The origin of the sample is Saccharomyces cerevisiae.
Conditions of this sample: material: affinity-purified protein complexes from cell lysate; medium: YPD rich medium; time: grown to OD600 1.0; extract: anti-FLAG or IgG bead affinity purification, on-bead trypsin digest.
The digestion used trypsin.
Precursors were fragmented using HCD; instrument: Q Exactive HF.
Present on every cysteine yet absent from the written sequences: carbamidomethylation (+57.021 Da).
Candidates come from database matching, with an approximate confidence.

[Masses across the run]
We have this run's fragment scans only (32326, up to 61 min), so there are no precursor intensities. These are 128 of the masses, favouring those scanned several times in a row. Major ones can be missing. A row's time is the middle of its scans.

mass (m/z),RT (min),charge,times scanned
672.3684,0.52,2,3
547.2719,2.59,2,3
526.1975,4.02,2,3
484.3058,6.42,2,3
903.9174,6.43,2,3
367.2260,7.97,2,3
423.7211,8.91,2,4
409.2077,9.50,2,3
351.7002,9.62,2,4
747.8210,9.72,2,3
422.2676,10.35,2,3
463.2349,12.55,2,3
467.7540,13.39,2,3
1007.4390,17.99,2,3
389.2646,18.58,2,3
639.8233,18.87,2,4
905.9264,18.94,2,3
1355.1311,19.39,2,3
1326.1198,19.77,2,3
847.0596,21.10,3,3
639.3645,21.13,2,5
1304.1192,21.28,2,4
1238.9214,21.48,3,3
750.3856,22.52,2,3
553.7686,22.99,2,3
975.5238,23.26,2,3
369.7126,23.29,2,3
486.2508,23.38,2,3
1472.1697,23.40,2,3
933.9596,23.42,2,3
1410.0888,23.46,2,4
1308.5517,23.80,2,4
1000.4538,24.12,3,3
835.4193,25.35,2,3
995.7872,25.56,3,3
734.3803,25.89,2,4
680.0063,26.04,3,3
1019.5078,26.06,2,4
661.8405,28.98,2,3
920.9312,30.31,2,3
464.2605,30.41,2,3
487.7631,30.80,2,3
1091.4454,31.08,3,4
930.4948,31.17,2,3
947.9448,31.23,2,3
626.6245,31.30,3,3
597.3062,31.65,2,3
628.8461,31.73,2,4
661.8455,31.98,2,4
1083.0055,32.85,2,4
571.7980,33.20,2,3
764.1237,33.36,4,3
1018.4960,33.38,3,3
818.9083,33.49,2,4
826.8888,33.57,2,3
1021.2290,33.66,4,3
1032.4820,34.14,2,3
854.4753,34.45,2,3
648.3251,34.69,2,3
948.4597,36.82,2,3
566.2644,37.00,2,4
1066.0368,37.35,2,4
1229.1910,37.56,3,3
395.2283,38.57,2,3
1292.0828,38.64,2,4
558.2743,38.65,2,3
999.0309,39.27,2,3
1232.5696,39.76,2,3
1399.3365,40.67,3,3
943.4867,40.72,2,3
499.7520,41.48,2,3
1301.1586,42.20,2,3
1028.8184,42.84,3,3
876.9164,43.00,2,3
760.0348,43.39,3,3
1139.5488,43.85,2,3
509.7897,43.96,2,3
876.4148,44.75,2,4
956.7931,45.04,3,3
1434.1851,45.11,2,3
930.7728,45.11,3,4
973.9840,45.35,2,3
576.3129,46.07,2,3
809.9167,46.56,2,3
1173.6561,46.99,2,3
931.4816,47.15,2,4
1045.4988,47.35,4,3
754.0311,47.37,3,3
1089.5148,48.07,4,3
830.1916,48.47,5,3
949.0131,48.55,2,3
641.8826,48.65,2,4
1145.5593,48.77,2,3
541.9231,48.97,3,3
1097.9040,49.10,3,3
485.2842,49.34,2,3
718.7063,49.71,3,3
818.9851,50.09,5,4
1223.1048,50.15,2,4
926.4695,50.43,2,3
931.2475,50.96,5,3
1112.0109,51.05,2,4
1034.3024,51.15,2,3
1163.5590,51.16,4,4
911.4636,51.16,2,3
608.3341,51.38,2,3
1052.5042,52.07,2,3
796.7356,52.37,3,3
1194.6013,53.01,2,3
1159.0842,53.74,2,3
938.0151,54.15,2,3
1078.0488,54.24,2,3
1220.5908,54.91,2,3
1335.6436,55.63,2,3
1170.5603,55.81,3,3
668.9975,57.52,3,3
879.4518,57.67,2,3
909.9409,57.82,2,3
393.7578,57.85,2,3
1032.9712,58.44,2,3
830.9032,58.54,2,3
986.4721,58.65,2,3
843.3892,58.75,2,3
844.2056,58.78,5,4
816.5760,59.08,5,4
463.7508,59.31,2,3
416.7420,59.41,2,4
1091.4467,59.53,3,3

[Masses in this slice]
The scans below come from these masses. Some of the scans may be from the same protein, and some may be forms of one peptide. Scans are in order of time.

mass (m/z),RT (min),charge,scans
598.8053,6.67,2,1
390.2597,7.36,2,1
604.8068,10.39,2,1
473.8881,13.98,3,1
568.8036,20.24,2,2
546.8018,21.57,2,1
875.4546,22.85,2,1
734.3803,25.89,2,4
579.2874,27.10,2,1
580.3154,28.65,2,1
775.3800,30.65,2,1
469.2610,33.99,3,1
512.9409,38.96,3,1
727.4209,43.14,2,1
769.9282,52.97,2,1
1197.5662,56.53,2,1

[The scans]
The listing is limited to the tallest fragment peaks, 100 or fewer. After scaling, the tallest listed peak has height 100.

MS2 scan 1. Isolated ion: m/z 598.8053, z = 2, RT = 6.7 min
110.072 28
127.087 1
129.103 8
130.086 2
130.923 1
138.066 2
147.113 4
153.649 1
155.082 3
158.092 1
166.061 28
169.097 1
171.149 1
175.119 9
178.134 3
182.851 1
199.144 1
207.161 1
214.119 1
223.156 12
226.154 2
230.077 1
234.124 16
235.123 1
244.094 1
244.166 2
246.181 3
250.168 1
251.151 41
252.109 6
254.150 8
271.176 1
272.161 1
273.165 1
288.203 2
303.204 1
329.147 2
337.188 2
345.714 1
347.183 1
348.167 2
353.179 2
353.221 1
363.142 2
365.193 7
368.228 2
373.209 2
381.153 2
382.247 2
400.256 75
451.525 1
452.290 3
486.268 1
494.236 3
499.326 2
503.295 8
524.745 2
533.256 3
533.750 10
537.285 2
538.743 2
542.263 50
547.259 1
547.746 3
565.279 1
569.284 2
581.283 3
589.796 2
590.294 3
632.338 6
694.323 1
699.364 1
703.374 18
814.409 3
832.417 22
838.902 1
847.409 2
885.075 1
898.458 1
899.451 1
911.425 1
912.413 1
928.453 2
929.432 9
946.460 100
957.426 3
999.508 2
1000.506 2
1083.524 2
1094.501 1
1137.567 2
ID: IHNEAESQLR
ID confidence: very high, 99%
Assigned peaks:
| m/z | ion |
|---|---|
| 175.12 | y(1) |
| 288.20 | y(2) |
| 503.30 | y(4) |
| 632.34 | y(5) |
| 703.37 | y(6) |
| 832.42 | y(7) |
| 946.46 | y(8) |
| 1083.52 | y(9) |
| 542.26 | y(9)(2+) |
| 251.15 | b(2) |
| 365.19 | b(3) |
| 494.24 | b(4) |
| 565.28 | b(5) |
| 694.32 | b(6) |
| 158.09 | y(1)-NH3 |
| 271.18 | y(2)-NH3 |
| 486.27 | y(4)-NH3 |
| 814.41 | y(7)-H2O |
| 928.45 | y(8)-H2O |
| 929.43 | y(8)-NH3 |
| 533.26 | y(9)-H2O(2+) |
| 533.75 | y(9)-NH3(2+) |
| 347.18 | b(3)-H2O |
| 348.17 | b(3)-NH3 |
| 547.26 | b(5)-H2O |
| 223.16 | a(2) |
| 589.80 | precursor-H2O(2+) |
| 590.29 | precursor-NH3(2+) |
| 244.09 | int(NE) |
| 252.11 | int(HN) |
| 363.14 | int(HNE-H2O) |
| 381.15 | int(HNE) |
| 110.07 | immonium H |

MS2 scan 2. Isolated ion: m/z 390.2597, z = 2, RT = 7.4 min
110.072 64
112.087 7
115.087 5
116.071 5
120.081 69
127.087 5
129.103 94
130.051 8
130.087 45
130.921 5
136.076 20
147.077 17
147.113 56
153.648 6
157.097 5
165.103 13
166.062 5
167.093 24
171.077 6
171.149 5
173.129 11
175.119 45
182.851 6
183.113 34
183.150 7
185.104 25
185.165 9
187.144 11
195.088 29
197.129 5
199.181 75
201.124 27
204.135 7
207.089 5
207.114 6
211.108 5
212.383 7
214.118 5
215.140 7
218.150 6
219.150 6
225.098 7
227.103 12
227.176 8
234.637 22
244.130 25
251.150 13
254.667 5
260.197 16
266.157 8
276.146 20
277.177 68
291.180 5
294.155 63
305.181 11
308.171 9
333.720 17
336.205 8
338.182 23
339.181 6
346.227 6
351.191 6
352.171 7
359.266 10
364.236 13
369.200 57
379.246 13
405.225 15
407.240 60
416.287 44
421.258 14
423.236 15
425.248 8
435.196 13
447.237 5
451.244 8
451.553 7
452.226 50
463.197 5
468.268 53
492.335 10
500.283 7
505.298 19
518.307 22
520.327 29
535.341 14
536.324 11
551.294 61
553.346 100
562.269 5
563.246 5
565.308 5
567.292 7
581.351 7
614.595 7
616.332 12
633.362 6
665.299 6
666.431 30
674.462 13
ID: IIHGVLK
ID confidence: very high, 99%
Assigned peaks:
| m/z | ion |
|---|---|
| 147.11 | y(1) |
| 260.20 | y(2) |
| 359.27 | y(3) |
| 416.29 | y(4) |
| 553.35 | y(5) |
| 277.18 | y(5)(2+) |
| 666.43 | y(6) |
| 333.72 | y(6)(2+) |
| 227.18 | b(2) |
| 364.24 | b(3) |
| 421.26 | b(4) |
| 520.33 | b(5) |
| 129.10 | y(1)-H2O |
| 130.09 | y(1)-NH3 |
| 536.32 | y(5)-NH3 |
| 346.23 | b(3)-H2O |
| 199.18 | a(2) |
| 294.16 | int(HGV) |
| 308.17 | int(IHG) |
| 407.24 | int(IHGV) |
| 110.07 | immonium H |

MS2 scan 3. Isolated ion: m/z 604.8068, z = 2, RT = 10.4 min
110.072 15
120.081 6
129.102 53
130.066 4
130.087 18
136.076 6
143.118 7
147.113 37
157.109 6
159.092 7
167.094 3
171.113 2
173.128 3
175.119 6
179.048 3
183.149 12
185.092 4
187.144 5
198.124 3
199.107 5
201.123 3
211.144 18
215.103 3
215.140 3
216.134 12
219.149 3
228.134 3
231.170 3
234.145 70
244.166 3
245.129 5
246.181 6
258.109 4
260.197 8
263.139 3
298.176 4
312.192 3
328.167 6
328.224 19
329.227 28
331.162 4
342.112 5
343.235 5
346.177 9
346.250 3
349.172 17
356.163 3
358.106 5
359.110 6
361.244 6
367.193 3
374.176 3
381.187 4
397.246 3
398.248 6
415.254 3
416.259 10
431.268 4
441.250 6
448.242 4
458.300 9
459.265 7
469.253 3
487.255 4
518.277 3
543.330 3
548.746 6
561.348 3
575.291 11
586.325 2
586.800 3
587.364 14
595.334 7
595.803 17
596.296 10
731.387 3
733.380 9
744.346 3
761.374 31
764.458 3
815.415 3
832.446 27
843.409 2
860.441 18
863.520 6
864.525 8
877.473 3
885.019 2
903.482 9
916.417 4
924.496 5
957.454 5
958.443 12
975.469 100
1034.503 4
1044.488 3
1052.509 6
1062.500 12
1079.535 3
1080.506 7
ID: RPYTGWVDSK
ID confidence: very high, 99%
Assigned peaks:
| m/z | ion |
|---|---|
| 147.11 | y(1) |
| 234.15 | y(2) |
| 349.17 | y(3) |
| 448.24 | y(4) |
| 346.18 | y(6)(2+) |
| 1052.51 | y(9) |
| 518.28 | b(4) |
| 575.29 | b(5) |
| 761.37 | b(6) |
| 381.19 | b(6)(2+) |
| 860.44 | b(7) |
| 975.47 | b(8) |
| 1062.50 | b(9) |
| 129.10 | y(1)-H2O |
| 130.09 | y(1)-NH3 |
| 216.13 | y(2)-H2O |
| 331.16 | y(3)-H2O |
| 1034.50 | y(9)-H2O |
| 744.35 | b(6)-NH3 |
| 843.41 | b(7)-NH3 |
| 957.45 | b(8)-H2O |
| 958.44 | b(8)-NH3 |
| 1044.49 | b(9)-H2O |
| 733.38 | a(6) |
| 832.45 | a(7) |
| 595.80 | precursor-H2O(2+) |
| 596.30 | precursor-NH3(2+) |
| 215.10 | int(VD) |
| 136.08 | immonium Y |
| 159.09 | immonium W |

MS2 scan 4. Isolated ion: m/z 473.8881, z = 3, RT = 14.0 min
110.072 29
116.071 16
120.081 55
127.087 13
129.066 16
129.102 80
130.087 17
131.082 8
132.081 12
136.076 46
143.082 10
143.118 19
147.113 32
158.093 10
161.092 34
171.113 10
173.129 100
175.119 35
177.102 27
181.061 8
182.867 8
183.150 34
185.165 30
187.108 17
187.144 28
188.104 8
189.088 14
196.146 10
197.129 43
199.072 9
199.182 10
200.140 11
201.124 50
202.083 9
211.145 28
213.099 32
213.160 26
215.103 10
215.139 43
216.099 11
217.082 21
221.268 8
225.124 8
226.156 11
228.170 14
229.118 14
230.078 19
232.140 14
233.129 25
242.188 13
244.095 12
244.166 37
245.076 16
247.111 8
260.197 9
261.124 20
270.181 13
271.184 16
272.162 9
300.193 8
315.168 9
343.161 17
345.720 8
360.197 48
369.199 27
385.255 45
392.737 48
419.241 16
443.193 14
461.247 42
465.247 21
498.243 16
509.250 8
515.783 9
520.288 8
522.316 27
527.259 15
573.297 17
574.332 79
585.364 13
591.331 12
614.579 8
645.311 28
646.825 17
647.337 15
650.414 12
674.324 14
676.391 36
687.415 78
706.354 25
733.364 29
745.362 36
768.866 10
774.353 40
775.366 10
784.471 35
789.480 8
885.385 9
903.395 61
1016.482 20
ID: TSNTLEEFEHGR
ID confidence: very high, 99%
Assigned peaks:
| m/z | ion |
|---|---|
| 175.12 | y(1) |
| 232.14 | y(2) |
| 369.20 | y(3) |
| 498.24 | y(4) |
| 645.31 | y(5) |
| 774.35 | y(6) |
| 903.40 | y(7) |
| 1016.48 | y(8) |
| 189.09 | b(2) |
| 158.09 | y(1)-NH3 |
| 885.39 | y(7)-H2O |
| 443.19 | y(7)-H2O(2+) |
| 161.09 | a(2) |
| 110.07 | immonium H |
| 120.08 | immonium F |

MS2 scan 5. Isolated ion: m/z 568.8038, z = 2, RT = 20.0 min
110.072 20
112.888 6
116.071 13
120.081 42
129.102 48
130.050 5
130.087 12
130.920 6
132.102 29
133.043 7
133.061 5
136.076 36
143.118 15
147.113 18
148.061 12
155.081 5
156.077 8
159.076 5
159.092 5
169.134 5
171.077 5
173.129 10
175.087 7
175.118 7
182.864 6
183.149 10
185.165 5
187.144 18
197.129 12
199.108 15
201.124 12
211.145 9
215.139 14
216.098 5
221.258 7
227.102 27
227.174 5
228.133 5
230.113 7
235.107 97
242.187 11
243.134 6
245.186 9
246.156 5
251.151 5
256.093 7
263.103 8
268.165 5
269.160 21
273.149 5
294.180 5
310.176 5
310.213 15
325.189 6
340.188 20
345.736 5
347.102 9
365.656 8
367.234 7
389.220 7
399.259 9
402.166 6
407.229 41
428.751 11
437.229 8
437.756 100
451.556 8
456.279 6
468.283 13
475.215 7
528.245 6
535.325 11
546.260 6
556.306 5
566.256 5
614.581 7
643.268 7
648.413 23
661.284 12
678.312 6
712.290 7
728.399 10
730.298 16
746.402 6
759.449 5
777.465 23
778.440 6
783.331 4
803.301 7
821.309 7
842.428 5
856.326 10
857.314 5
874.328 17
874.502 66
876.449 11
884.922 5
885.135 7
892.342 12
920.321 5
ID: DFPELKPYK
ID confidence: very high, 99%
Assigned peaks:
| m/z | ion |
|---|---|
| 147.11 | y(1) |
| 310.18 | y(2) |
| 407.23 | y(3) |
| 535.33 | y(4) |
| 268.17 | y(4)(2+) |
| 648.41 | y(5) |
| 874.50 | y(7) |
| 437.76 | y(7)(2+) |
| 263.10 | b(2) |
| 129.10 | y(1)-H2O |
| 130.09 | y(1)-NH3 |
| 389.22 | y(3)-H2O |
| 428.75 | y(7)-H2O(2+) |
| 235.11 | a(2) |
| 340.19 | int(PEL) |
| 468.28 | int(PELK) |
| 728.40 | int(PELKPY) |
| 120.08 | immonium F |
| 136.08 | immonium Y |

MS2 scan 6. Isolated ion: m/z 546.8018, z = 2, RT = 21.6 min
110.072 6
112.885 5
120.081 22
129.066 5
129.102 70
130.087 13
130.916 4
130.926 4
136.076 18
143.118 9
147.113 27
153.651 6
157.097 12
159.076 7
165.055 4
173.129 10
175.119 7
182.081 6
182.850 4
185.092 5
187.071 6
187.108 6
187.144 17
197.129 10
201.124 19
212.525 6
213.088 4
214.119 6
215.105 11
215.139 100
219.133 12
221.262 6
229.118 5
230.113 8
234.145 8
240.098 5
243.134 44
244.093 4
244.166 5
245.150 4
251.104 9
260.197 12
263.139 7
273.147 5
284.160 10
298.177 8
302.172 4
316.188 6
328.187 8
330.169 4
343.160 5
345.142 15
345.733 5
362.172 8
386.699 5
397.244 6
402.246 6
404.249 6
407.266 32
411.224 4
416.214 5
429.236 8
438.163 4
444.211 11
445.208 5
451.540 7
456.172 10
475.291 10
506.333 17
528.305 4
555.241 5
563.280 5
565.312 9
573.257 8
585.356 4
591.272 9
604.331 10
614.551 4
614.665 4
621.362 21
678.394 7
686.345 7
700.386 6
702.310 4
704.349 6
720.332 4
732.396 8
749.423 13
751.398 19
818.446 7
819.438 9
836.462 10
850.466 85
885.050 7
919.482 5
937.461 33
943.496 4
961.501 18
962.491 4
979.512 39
ID: IETQDVFLK
ID confidence: very high, 99%
Assigned peaks:
| m/z | ion |
|---|---|
| 147.11 | y(1) |
| 260.20 | y(2) |
| 407.27 | y(3) |
| 506.33 | y(4) |
| 621.36 | y(5) |
| 749.42 | y(6) |
| 850.47 | y(7) |
| 979.51 | y(8) |
| 243.13 | b(2) |
| 129.10 | y(1)-H2O |
| 130.09 | y(1)-NH3 |
| 604.33 | y(5)-NH3 |
| 732.40 | y(6)-NH3 |
| 961.50 | y(8)-H2O |
| 962.49 | y(8)-NH3 |
| 215.14 | a(2) |
| 316.19 | a(3) |
| 187.11 | int(DV-CO) |
| 215.11 | int(DV) |
| 230.11 | int(TQ) |
| 244.09 | int(QD) |
| 343.16 | int(QDV) |
| 345.14 | int(TQD) |
| 362.17 | int(DVF) |
| 444.21 | int(TQDV) |
| 120.08 | immonium F |

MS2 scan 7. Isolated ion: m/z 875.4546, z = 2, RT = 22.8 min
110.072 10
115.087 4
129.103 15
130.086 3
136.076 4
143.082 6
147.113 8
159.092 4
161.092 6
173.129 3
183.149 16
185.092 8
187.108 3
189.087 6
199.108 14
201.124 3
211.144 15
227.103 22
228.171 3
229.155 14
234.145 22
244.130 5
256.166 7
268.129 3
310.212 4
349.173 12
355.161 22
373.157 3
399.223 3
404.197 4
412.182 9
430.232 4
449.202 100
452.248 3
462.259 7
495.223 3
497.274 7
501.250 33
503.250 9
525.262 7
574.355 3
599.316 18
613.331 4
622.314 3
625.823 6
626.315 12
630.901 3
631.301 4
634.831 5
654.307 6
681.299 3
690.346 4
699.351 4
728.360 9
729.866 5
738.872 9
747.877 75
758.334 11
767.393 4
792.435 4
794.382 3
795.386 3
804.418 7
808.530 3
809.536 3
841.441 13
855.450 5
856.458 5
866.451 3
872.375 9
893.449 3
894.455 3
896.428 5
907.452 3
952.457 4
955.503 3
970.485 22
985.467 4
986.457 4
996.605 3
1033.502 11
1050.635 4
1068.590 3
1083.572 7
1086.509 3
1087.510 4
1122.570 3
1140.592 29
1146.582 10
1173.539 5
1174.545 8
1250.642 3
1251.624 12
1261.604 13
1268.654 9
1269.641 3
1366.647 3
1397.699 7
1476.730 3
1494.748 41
ID: AAIPEQGIELEHIDSK
ID confidence: very high, 99%
Assigned peaks:
| m/z | ion |
|---|---|
| 147.11 | y(1) |
| 234.15 | y(2) |
| 349.17 | y(3) |
| 462.26 | y(4) |
| 599.32 | y(5) |
| 728.36 | y(6) |
| 841.44 | y(7) |
| 970.49 | y(8) |
| 1083.57 | y(9) |
| 1140.59 | y(10) |
| 1268.65 | y(11) |
| 634.83 | y(11)(2+) |
| 1397.70 | y(12) |
| 699.35 | y(12)(2+) |
| 1494.75 | y(13) |
| 747.88 | y(13)(2+) |
| 804.42 | y(14)(2+) |
| 143.08 | b(2) |
| 256.17 | b(3) |
| 129.10 | y(1)-H2O |
| 130.09 | y(1)-NH3 |
| 1250.64 | y(11)-H2O |
| 1251.62 | y(11)-NH3 |
| 625.82 | y(11)-H2O(2+) |
| 626.32 | y(11)-NH3(2+) |
| 690.35 | y(12)-H2O(2+) |
| 1476.73 | y(13)-H2O |
| 738.87 | y(13)-H2O(2+) |
| 115.09 | a(2) |
| 228.17 | a(3) |
| 866.45 | precursor-H2O(2+) |
| 183.15 | int(IP-CO) |
| 199.11 | int(PE-CO) |
| 211.14 | int(IP) |
| 227.10 | int(PE) |
| 355.16 | int(PEQ) |
| 412.18 | int(PEQG) |
| 495.22 | int(EHID) |
| 654.31 | int(PEQGIE) |
| 110.07 | immonium H |

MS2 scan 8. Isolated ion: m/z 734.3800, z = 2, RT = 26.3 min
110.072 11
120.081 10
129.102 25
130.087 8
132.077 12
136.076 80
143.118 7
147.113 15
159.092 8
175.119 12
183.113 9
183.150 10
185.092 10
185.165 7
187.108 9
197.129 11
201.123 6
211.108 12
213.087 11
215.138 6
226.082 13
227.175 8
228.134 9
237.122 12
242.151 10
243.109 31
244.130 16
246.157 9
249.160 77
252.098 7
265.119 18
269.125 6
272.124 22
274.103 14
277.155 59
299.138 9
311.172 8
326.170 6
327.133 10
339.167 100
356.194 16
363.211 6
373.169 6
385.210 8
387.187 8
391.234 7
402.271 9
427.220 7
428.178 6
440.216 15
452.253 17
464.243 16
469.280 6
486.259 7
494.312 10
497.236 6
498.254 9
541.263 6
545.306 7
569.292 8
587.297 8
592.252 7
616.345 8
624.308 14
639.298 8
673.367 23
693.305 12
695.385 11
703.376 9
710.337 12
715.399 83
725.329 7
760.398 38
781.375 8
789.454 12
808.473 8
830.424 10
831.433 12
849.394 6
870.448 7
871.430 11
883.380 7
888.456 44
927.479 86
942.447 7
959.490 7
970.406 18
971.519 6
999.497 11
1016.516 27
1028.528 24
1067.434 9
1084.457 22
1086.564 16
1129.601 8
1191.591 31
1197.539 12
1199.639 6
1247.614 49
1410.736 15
ID: IYYTPDPSELAAK
ID confidence: high, 90%
Assigned peaks:
| m/z | ion |
|---|---|
| 147.11 | y(1) |
| 402.27 | y(4) |
| 715.40 | y(7) |
| 830.42 | y(8) |
| 927.48 | y(9) |
| 464.24 | y(9)(2+) |
| 1028.53 | y(10) |
| 1191.59 | y(11) |
| 277.16 | b(2) |
| 440.22 | b(3) |
| 541.26 | b(4) |
| 129.10 | y(1)-H2O |
| 130.09 | y(1)-NH3 |
| 201.12 | y(2)-NH3 |
| 587.30 | y(11)-H2O(2+) |
| 249.16 | a(2) |
| 385.21 | int(ELAA) |
| 427.22 | int(PSEL) |
| 498.25 | int(PSELA) |
| 569.29 | int(PSELAA) |
| 639.30 | int(PDPSEL) |
| 136.08 | immonium Y |

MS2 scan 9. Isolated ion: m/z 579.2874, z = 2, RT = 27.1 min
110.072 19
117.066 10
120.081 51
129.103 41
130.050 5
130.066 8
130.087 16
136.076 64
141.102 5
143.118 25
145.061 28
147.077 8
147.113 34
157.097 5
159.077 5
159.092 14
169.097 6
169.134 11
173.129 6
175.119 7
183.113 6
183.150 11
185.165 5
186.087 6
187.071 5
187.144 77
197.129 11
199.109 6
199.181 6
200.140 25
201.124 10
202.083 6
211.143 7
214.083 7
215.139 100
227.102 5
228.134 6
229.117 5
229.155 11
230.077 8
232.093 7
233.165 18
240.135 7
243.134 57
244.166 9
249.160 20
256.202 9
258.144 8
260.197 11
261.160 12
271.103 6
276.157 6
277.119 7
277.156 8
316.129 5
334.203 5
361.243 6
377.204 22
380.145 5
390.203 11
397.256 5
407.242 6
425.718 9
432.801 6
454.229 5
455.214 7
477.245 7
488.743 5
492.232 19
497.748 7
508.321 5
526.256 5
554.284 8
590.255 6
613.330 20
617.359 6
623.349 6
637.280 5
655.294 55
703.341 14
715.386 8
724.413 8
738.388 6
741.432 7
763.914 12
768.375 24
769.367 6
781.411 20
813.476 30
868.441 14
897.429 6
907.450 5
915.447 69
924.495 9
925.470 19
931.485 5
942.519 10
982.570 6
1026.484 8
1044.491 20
ID: IEFIYDTEK
ID confidence: very high, 99%
Assigned peaks:
| m/z | ion |
|---|---|
| 147.11 | y(1) |
| 276.16 | y(2) |
| 377.20 | y(3) |
| 492.23 | y(4) |
| 655.29 | y(5) |
| 768.38 | y(6) |
| 915.45 | y(7) |
| 1044.49 | y(8) |
| 243.13 | b(2) |
| 390.20 | b(3) |
| 129.10 | y(1)-H2O |
| 130.09 | y(1)-NH3 |
| 258.14 | y(2)-H2O |
| 637.28 | y(5)-H2O |
| 897.43 | y(7)-H2O |
| 1026.48 | y(8)-H2O |
| 215.14 | a(2) |
| 233.17 | int(FI-CO) |
| 249.16 | int(IY-CO) |
| 261.16 | int(FI) |
| 277.12 | int(EF) |
| 277.16 | int(IY) |
| 380.15 | int(YDT) |
| 120.08 | immonium F |
| 136.08 | immonium Y |

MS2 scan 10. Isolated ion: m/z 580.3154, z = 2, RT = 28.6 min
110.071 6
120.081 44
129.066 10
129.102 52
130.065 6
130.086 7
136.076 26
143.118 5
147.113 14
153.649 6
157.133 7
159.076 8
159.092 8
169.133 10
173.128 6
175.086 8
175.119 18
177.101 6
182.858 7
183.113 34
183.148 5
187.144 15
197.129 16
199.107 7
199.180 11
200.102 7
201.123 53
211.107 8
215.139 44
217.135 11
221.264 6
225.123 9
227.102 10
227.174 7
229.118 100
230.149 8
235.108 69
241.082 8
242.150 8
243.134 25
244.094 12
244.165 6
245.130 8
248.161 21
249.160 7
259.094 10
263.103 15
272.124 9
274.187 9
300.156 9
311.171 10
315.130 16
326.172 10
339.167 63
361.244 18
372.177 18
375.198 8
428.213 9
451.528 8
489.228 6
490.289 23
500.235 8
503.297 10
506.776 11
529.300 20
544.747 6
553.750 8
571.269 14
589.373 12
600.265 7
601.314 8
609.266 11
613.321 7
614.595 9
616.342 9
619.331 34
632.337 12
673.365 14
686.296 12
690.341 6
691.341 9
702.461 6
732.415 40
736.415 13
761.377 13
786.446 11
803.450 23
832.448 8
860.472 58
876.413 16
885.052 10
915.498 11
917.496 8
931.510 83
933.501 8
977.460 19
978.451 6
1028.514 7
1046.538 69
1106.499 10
ID: IDAGALEEITK
ID confidence: very high, 99%
Assigned peaks:
| m/z | ion |
|---|---|
| 147.11 | y(1) |
| 248.16 | y(2) |
| 361.24 | y(3) |
| 490.29 | y(4) |
| 619.33 | y(5) |
| 732.42 | y(6) |
| 803.45 | y(7) |
| 860.47 | y(8) |
| 931.51 | y(9) |
| 1046.54 | y(10) |
| 229.12 | b(2) |
| 300.16 | b(3) |
| 428.21 | b(5) |
| 129.10 | y(1)-H2O |
| 130.09 | y(1)-NH3 |
| 230.15 | y(2)-H2O |
| 601.31 | y(5)-H2O |
| 211.11 | b(2)-H2O |
| 339.17 | b(4)-H2O |
| 201.12 | a(2) |
| 200.10 | int(AGA) |
| 242.15 | int(GAL) |
| 244.09 | int(DAG) |
| 315.13 | int(DAGA) |
| 372.18 | int(LEE) |

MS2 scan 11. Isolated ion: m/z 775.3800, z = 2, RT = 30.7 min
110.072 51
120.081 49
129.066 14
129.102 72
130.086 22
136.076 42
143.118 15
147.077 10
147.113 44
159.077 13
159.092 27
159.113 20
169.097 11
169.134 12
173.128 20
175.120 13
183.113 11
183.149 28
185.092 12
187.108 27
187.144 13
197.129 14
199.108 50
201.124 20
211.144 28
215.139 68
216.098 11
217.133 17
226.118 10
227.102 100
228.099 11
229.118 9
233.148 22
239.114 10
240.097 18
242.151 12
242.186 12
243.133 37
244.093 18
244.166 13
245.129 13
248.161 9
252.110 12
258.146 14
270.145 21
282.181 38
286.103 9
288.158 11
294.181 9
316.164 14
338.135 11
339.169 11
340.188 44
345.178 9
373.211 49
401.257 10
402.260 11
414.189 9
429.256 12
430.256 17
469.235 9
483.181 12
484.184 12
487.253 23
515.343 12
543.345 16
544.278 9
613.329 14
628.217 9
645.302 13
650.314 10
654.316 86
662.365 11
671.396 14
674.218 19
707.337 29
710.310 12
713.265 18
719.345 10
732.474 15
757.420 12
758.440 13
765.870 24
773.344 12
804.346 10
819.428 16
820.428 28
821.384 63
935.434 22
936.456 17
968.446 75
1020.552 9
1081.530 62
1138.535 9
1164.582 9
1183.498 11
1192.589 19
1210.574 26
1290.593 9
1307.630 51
ID: IEPELFNGYNPEK
ID confidence: very high, 99%
Assigned peaks:
| m/z | ion |
|---|---|
| 147.11 | y(1) |
| 373.21 | y(3) |
| 487.25 | y(4) |
| 650.31 | y(5) |
| 707.34 | y(6) |
| 821.38 | y(7) |
| 968.45 | y(8) |
| 1081.53 | y(9) |
| 1210.57 | y(10) |
| 1307.63 | y(11) |
| 654.32 | y(11)(2+) |
| 243.13 | b(2) |
| 340.19 | b(3) |
| 469.24 | b(4) |
| 129.10 | y(1)-H2O |
| 130.09 | y(1)-NH3 |
| 258.15 | y(2)-H2O |
| 804.35 | y(7)-NH3 |
| 1290.59 | y(11)-NH3 |
| 215.14 | a(2) |
| 120.08 | immonium F |
| 136.08 | immonium Y |

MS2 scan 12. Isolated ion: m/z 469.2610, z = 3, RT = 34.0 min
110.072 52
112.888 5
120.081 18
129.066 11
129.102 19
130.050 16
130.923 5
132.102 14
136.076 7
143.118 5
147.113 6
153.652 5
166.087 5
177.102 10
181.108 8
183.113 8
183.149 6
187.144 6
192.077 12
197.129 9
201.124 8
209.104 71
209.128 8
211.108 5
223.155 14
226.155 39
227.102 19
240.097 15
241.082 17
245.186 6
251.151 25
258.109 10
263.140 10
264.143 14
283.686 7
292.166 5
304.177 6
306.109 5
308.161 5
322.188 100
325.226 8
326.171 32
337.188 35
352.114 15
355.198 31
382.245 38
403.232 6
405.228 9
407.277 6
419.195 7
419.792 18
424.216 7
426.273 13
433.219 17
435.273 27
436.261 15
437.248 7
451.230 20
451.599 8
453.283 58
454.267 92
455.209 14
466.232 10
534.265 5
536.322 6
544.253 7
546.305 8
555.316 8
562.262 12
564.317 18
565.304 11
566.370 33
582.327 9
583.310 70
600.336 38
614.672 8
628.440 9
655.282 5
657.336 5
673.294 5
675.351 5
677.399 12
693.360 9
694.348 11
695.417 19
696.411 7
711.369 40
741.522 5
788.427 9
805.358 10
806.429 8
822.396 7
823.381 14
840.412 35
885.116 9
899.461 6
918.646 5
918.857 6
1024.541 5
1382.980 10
ID: KPEVEQELAHIL
ID confidence: very high, 99%
Assigned peaks:
| m/z | ion |
|---|---|
| 132.10 | y(1) |
| 245.19 | y(2) |
| 382.25 | y(3) |
| 453.28 | y(4) |
| 566.37 | y(5) |
| 283.69 | y(5)(2+) |
| 695.42 | y(6) |
| 226.16 | b(2) |
| 355.20 | b(3) |
| 454.27 | b(4) |
| 583.31 | b(5) |
| 711.37 | b(6) |
| 840.41 | b(7) |
| 1024.54 | b(9) |
| 435.27 | y(4)-H2O |
| 677.40 | y(6)-H2O |
| 403.23 | y(7)-H2O(2+) |
| 209.13 | b(2)-NH3 |
| 337.19 | b(3)-H2O |
| 436.26 | b(4)-H2O |
| 565.30 | b(5)-H2O |
| 693.36 | b(6)-H2O |
| 694.35 | b(6)-NH3 |
| 822.40 | b(7)-H2O |
| 823.38 | b(7)-NH3 |
| 426.27 | a(4) |
| 555.32 | a(5) |
| 181.11 | int(AH-CO) |
| 209.10 | int(AH) |
| 223.16 | int(HI-CO) |
| 227.10 | int(PE) |
| 240.10 | int(EQ-H2O) |
| 251.15 | int(HI) |
| 258.11 | int(EQ) |
| 308.16 | int(PEV-H2O) |
| 322.19 | int(LAH) |
| 326.17 | int(PEV) |
| 451.23 | int(ELAH) |
| 110.07 | immonium H |

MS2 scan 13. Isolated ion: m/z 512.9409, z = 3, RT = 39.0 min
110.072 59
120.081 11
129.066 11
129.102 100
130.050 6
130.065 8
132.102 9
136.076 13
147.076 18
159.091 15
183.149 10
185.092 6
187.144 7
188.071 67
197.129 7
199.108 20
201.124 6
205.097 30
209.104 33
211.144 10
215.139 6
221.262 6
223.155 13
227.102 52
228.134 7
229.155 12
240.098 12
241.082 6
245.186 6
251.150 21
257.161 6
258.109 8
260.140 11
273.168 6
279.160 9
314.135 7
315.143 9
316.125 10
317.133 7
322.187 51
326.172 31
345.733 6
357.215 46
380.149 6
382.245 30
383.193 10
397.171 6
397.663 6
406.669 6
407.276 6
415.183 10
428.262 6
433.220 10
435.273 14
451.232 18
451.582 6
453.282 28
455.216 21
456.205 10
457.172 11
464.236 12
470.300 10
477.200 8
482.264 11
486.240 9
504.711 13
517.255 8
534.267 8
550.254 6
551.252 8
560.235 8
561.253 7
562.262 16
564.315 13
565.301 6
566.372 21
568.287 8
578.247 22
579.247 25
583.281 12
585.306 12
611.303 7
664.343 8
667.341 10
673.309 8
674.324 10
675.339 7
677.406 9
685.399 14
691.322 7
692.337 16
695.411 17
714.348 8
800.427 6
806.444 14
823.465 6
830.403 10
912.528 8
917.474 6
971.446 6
Against scan 12, this peptide measures about 131.04 Da heavier. The peaks in common include that scan's y(1), y(2), y(3), y(4), y(5) and y(6). Shifted by that mass: that scan's b(3) to 486.24 (b(4) here), b(4) to 585.31 (b(5) here), b(5) to 714.35 (b(6) here), b(7) to 971.45 (b(8) here).
ID: MKPEVEQELAHIL
ID confidence: very high, 99%
Assigned peaks:
| m/z | ion |
|---|---|
| 132.10 | y(1) |
| 245.19 | y(2) |
| 382.25 | y(3) |
| 453.28 | y(4) |
| 566.37 | y(5) |
| 695.41 | y(6) |
| 823.47 | y(7) |
| 260.14 | b(2) |
| 486.24 | b(4) |
| 585.31 | b(5) |
| 714.35 | b(6) |
| 971.45 | b(8) |
| 435.27 | y(4)-H2O |
| 677.41 | y(6)-H2O |
| 806.44 | y(7)-NH3 |
| 568.29 | b(5)-NH3 |
| 110.07 | immonium H |

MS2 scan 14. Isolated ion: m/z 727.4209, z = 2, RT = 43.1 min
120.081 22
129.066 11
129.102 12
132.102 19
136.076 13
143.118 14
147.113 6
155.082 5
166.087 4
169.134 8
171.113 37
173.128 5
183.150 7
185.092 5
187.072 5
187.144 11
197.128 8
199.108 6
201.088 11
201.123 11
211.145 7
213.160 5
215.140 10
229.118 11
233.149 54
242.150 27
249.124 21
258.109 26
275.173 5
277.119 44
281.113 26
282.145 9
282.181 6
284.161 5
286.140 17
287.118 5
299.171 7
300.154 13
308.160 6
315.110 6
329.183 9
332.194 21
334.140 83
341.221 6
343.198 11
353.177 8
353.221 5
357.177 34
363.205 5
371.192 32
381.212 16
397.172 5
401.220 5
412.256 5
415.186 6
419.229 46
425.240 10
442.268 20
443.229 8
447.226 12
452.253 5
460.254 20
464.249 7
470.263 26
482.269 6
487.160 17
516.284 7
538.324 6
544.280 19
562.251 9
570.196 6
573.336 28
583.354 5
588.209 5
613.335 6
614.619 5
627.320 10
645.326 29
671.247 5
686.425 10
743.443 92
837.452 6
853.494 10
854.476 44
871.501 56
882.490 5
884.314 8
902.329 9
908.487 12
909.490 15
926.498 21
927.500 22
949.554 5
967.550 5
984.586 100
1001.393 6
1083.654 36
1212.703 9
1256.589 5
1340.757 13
ID: IGAEVLQGLLQGGAK
ID confidence: very high, 99%
Assigned peaks:
| m/z | ion |
|---|---|
| 147.11 | y(1) |
| 275.17 | y(3) |
| 332.19 | y(4) |
| 460.25 | y(5) |
| 573.34 | y(6) |
| 686.43 | y(7) |
| 743.44 | y(8) |
| 871.50 | y(9) |
| 984.59 | y(10) |
| 1083.65 | y(11) |
| 1212.70 | y(12) |
| 1340.76 | y(14) |
| 171.11 | b(2) |
| 242.15 | b(3) |
| 371.19 | b(4) |
| 470.26 | b(5) |
| 129.10 | y(1)-H2O |
| 201.12 | y(2)-NH3 |
| 443.23 | y(5)-NH3 |
| 854.48 | y(9)-NH3 |
| 452.25 | b(5)-H2O |
| 143.12 | a(2) |
| 343.20 | a(4) |
| 442.27 | a(5) |
| 258.11 | int(GAE) |
| 282.15 | int(AEV-H2O) |
| 299.17 | int(LQG) |
| 300.15 | int(AEV) |
| 341.22 | int(VLQ) |
| 357.18 | int(GAEV) |
| 412.26 | int(LQGL) |

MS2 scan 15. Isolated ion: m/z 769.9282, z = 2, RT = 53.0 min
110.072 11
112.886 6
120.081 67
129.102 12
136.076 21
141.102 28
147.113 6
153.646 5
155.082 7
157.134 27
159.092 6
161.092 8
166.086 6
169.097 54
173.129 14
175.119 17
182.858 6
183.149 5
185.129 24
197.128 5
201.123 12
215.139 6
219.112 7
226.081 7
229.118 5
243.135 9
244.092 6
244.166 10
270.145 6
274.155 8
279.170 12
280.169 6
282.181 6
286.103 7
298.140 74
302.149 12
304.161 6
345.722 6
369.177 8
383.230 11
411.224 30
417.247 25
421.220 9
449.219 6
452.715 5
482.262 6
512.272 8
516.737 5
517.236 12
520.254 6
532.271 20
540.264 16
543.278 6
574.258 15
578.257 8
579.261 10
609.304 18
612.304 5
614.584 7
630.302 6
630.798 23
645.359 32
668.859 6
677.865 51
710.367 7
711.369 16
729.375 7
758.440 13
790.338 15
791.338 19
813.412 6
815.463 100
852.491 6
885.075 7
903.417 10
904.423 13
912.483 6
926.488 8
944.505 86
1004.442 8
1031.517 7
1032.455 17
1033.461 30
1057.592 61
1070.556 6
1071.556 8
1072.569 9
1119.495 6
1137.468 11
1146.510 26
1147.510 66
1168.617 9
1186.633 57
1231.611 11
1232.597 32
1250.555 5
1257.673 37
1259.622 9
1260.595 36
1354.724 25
ID: IAPAELEGLLDLER
ID confidence: very high, 99%
Assigned peaks:
| m/z | ion |
|---|---|
| 175.12 | y(1) |
| 304.16 | y(2) |
| 417.25 | y(3) |
| 532.27 | y(4) |
| 645.36 | y(5) |
| 758.44 | y(6) |
| 815.46 | y(7) |
| 944.51 | y(8) |
| 1057.59 | y(9) |
| 1186.63 | y(10) |
| 1257.67 | y(11) |
| 1354.72 | y(12) |
| 677.87 | y(12)(2+) |
| 185.13 | b(2) |
| 282.18 | b(3) |
| 482.26 | b(5) |
| 926.49 | y(8)-H2O |
| 1168.62 | y(10)-H2O |
| 668.86 | y(12)-H2O(2+) |
| 157.13 | a(2) |
| 298.14 | int(PAE) |
| 369.18 | int(APAE) |
| 411.22 | int(PAEL) |
| 540.26 | int(PAELE) |

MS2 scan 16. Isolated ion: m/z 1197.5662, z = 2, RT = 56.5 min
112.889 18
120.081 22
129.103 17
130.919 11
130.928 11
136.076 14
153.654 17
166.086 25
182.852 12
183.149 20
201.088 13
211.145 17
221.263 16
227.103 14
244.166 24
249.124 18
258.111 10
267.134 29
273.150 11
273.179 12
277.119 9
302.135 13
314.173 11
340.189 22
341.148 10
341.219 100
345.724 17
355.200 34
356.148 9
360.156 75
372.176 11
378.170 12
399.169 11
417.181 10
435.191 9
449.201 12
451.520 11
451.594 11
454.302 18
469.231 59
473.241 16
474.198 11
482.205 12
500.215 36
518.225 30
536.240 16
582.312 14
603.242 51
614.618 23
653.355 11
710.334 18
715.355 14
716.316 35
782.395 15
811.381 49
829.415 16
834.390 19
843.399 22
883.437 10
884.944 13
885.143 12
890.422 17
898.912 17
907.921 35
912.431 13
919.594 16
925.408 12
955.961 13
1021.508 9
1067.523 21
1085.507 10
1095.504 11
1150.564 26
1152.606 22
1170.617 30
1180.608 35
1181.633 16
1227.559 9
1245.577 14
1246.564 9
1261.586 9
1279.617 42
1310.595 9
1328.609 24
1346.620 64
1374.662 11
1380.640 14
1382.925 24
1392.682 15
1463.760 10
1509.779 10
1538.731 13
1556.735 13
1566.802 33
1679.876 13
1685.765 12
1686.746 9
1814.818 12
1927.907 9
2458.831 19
ID: EFGTTPEKPEETPLEELAETF
ID confidence: very high, 99%
Assigned peaks:
| m/z | ion |
|---|---|
| 166.09 | y(1) |
| 267.13 | y(2) |
| 277.12 | b(2) |
| 435.19 | b(4) |
| 536.24 | b(5) |
| 890.42 | b(8) |
| 1245.58 | b(11) |
| 1346.62 | b(12) |
| 1556.74 | b(14) |
| 1685.77 | b(15) |
| 843.40 | b(15)(2+) |
| 1814.82 | b(16) |
| 907.92 | b(16)(2+) |
| 1927.91 | b(17) |
| 378.17 | y(3)-H2O |
| 449.20 | y(4)-H2O |
| 417.18 | b(4)-H2O |
| 518.23 | b(5)-H2O |
| 1227.56 | b(11)-H2O |
| 1328.61 | b(12)-H2O |
| 1538.73 | b(14)-H2O |
| 834.39 | b(15)-H2O(2+) |
| 898.91 | b(16)-H2O(2+) |
| 955.96 | b(17)-NH3(2+) |
| 249.12 | a(2) |
| 302.14 | int(AET) |
| 314.17 | int(ELA) |
| 340.19 | int(PLE) |
| 355.20 | int(PEK) |
| 356.15 | int(PEE) |
| 372.18 | int(LEE) |
| 469.23 | int(PLEE) |
| 582.31 | int(PLEEL) |
| 653.36 | int(PLEELA) |
| 710.33 | int(PEKPEE) |
| 120.08 | immonium F |

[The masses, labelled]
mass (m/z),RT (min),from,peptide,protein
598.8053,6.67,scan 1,IHNEAESQLR,FAS2
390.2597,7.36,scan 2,IIHGVLK,FAS2
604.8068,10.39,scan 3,RPYTGWVDSK,FAS2
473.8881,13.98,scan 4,TSNTLEEFEHGR,FAS2
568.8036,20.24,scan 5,DFPELKPYK,FAS2
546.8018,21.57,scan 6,IETQDVFLK,FAS2
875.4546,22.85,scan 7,AAIPEQGIELEHIDSK,FAS2
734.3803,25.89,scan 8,IYYTPDPSELAAK,FAS2
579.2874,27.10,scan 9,IEFIYDTEK,FAS2
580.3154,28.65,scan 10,IDAGALEEITK,FAS2
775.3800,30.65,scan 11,IEPELFNGYNPEK,FAS2
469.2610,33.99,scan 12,KPEVEQELAHIL,FAS2
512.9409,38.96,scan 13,MKPEVEQELAHIL,FAS2
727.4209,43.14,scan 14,IGAEVLQGLLQGGAK,FAS2
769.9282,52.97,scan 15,IAPAELEGLLDLER,FAS2
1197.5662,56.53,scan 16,EFGTTPEKPEETPLEELAETF,FAS2

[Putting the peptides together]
- Scans 1, 2, 3, 4, 5, 6, 7, 8, 9, 10, 11, 12, 13, 14, 15 and 16: 16 peptides of Fatty acid synthase subunit alpha (FAS2, P19097). These scans cover residues 1-13, 29-37, 88-100, 193-213, 323-333, 420-426, 688-702, 749-757, 772-787, 991-999, 1004-1017, 1070-1079, 1106-1118, 1349-1360 and 1493-1502 of its 1887 residues.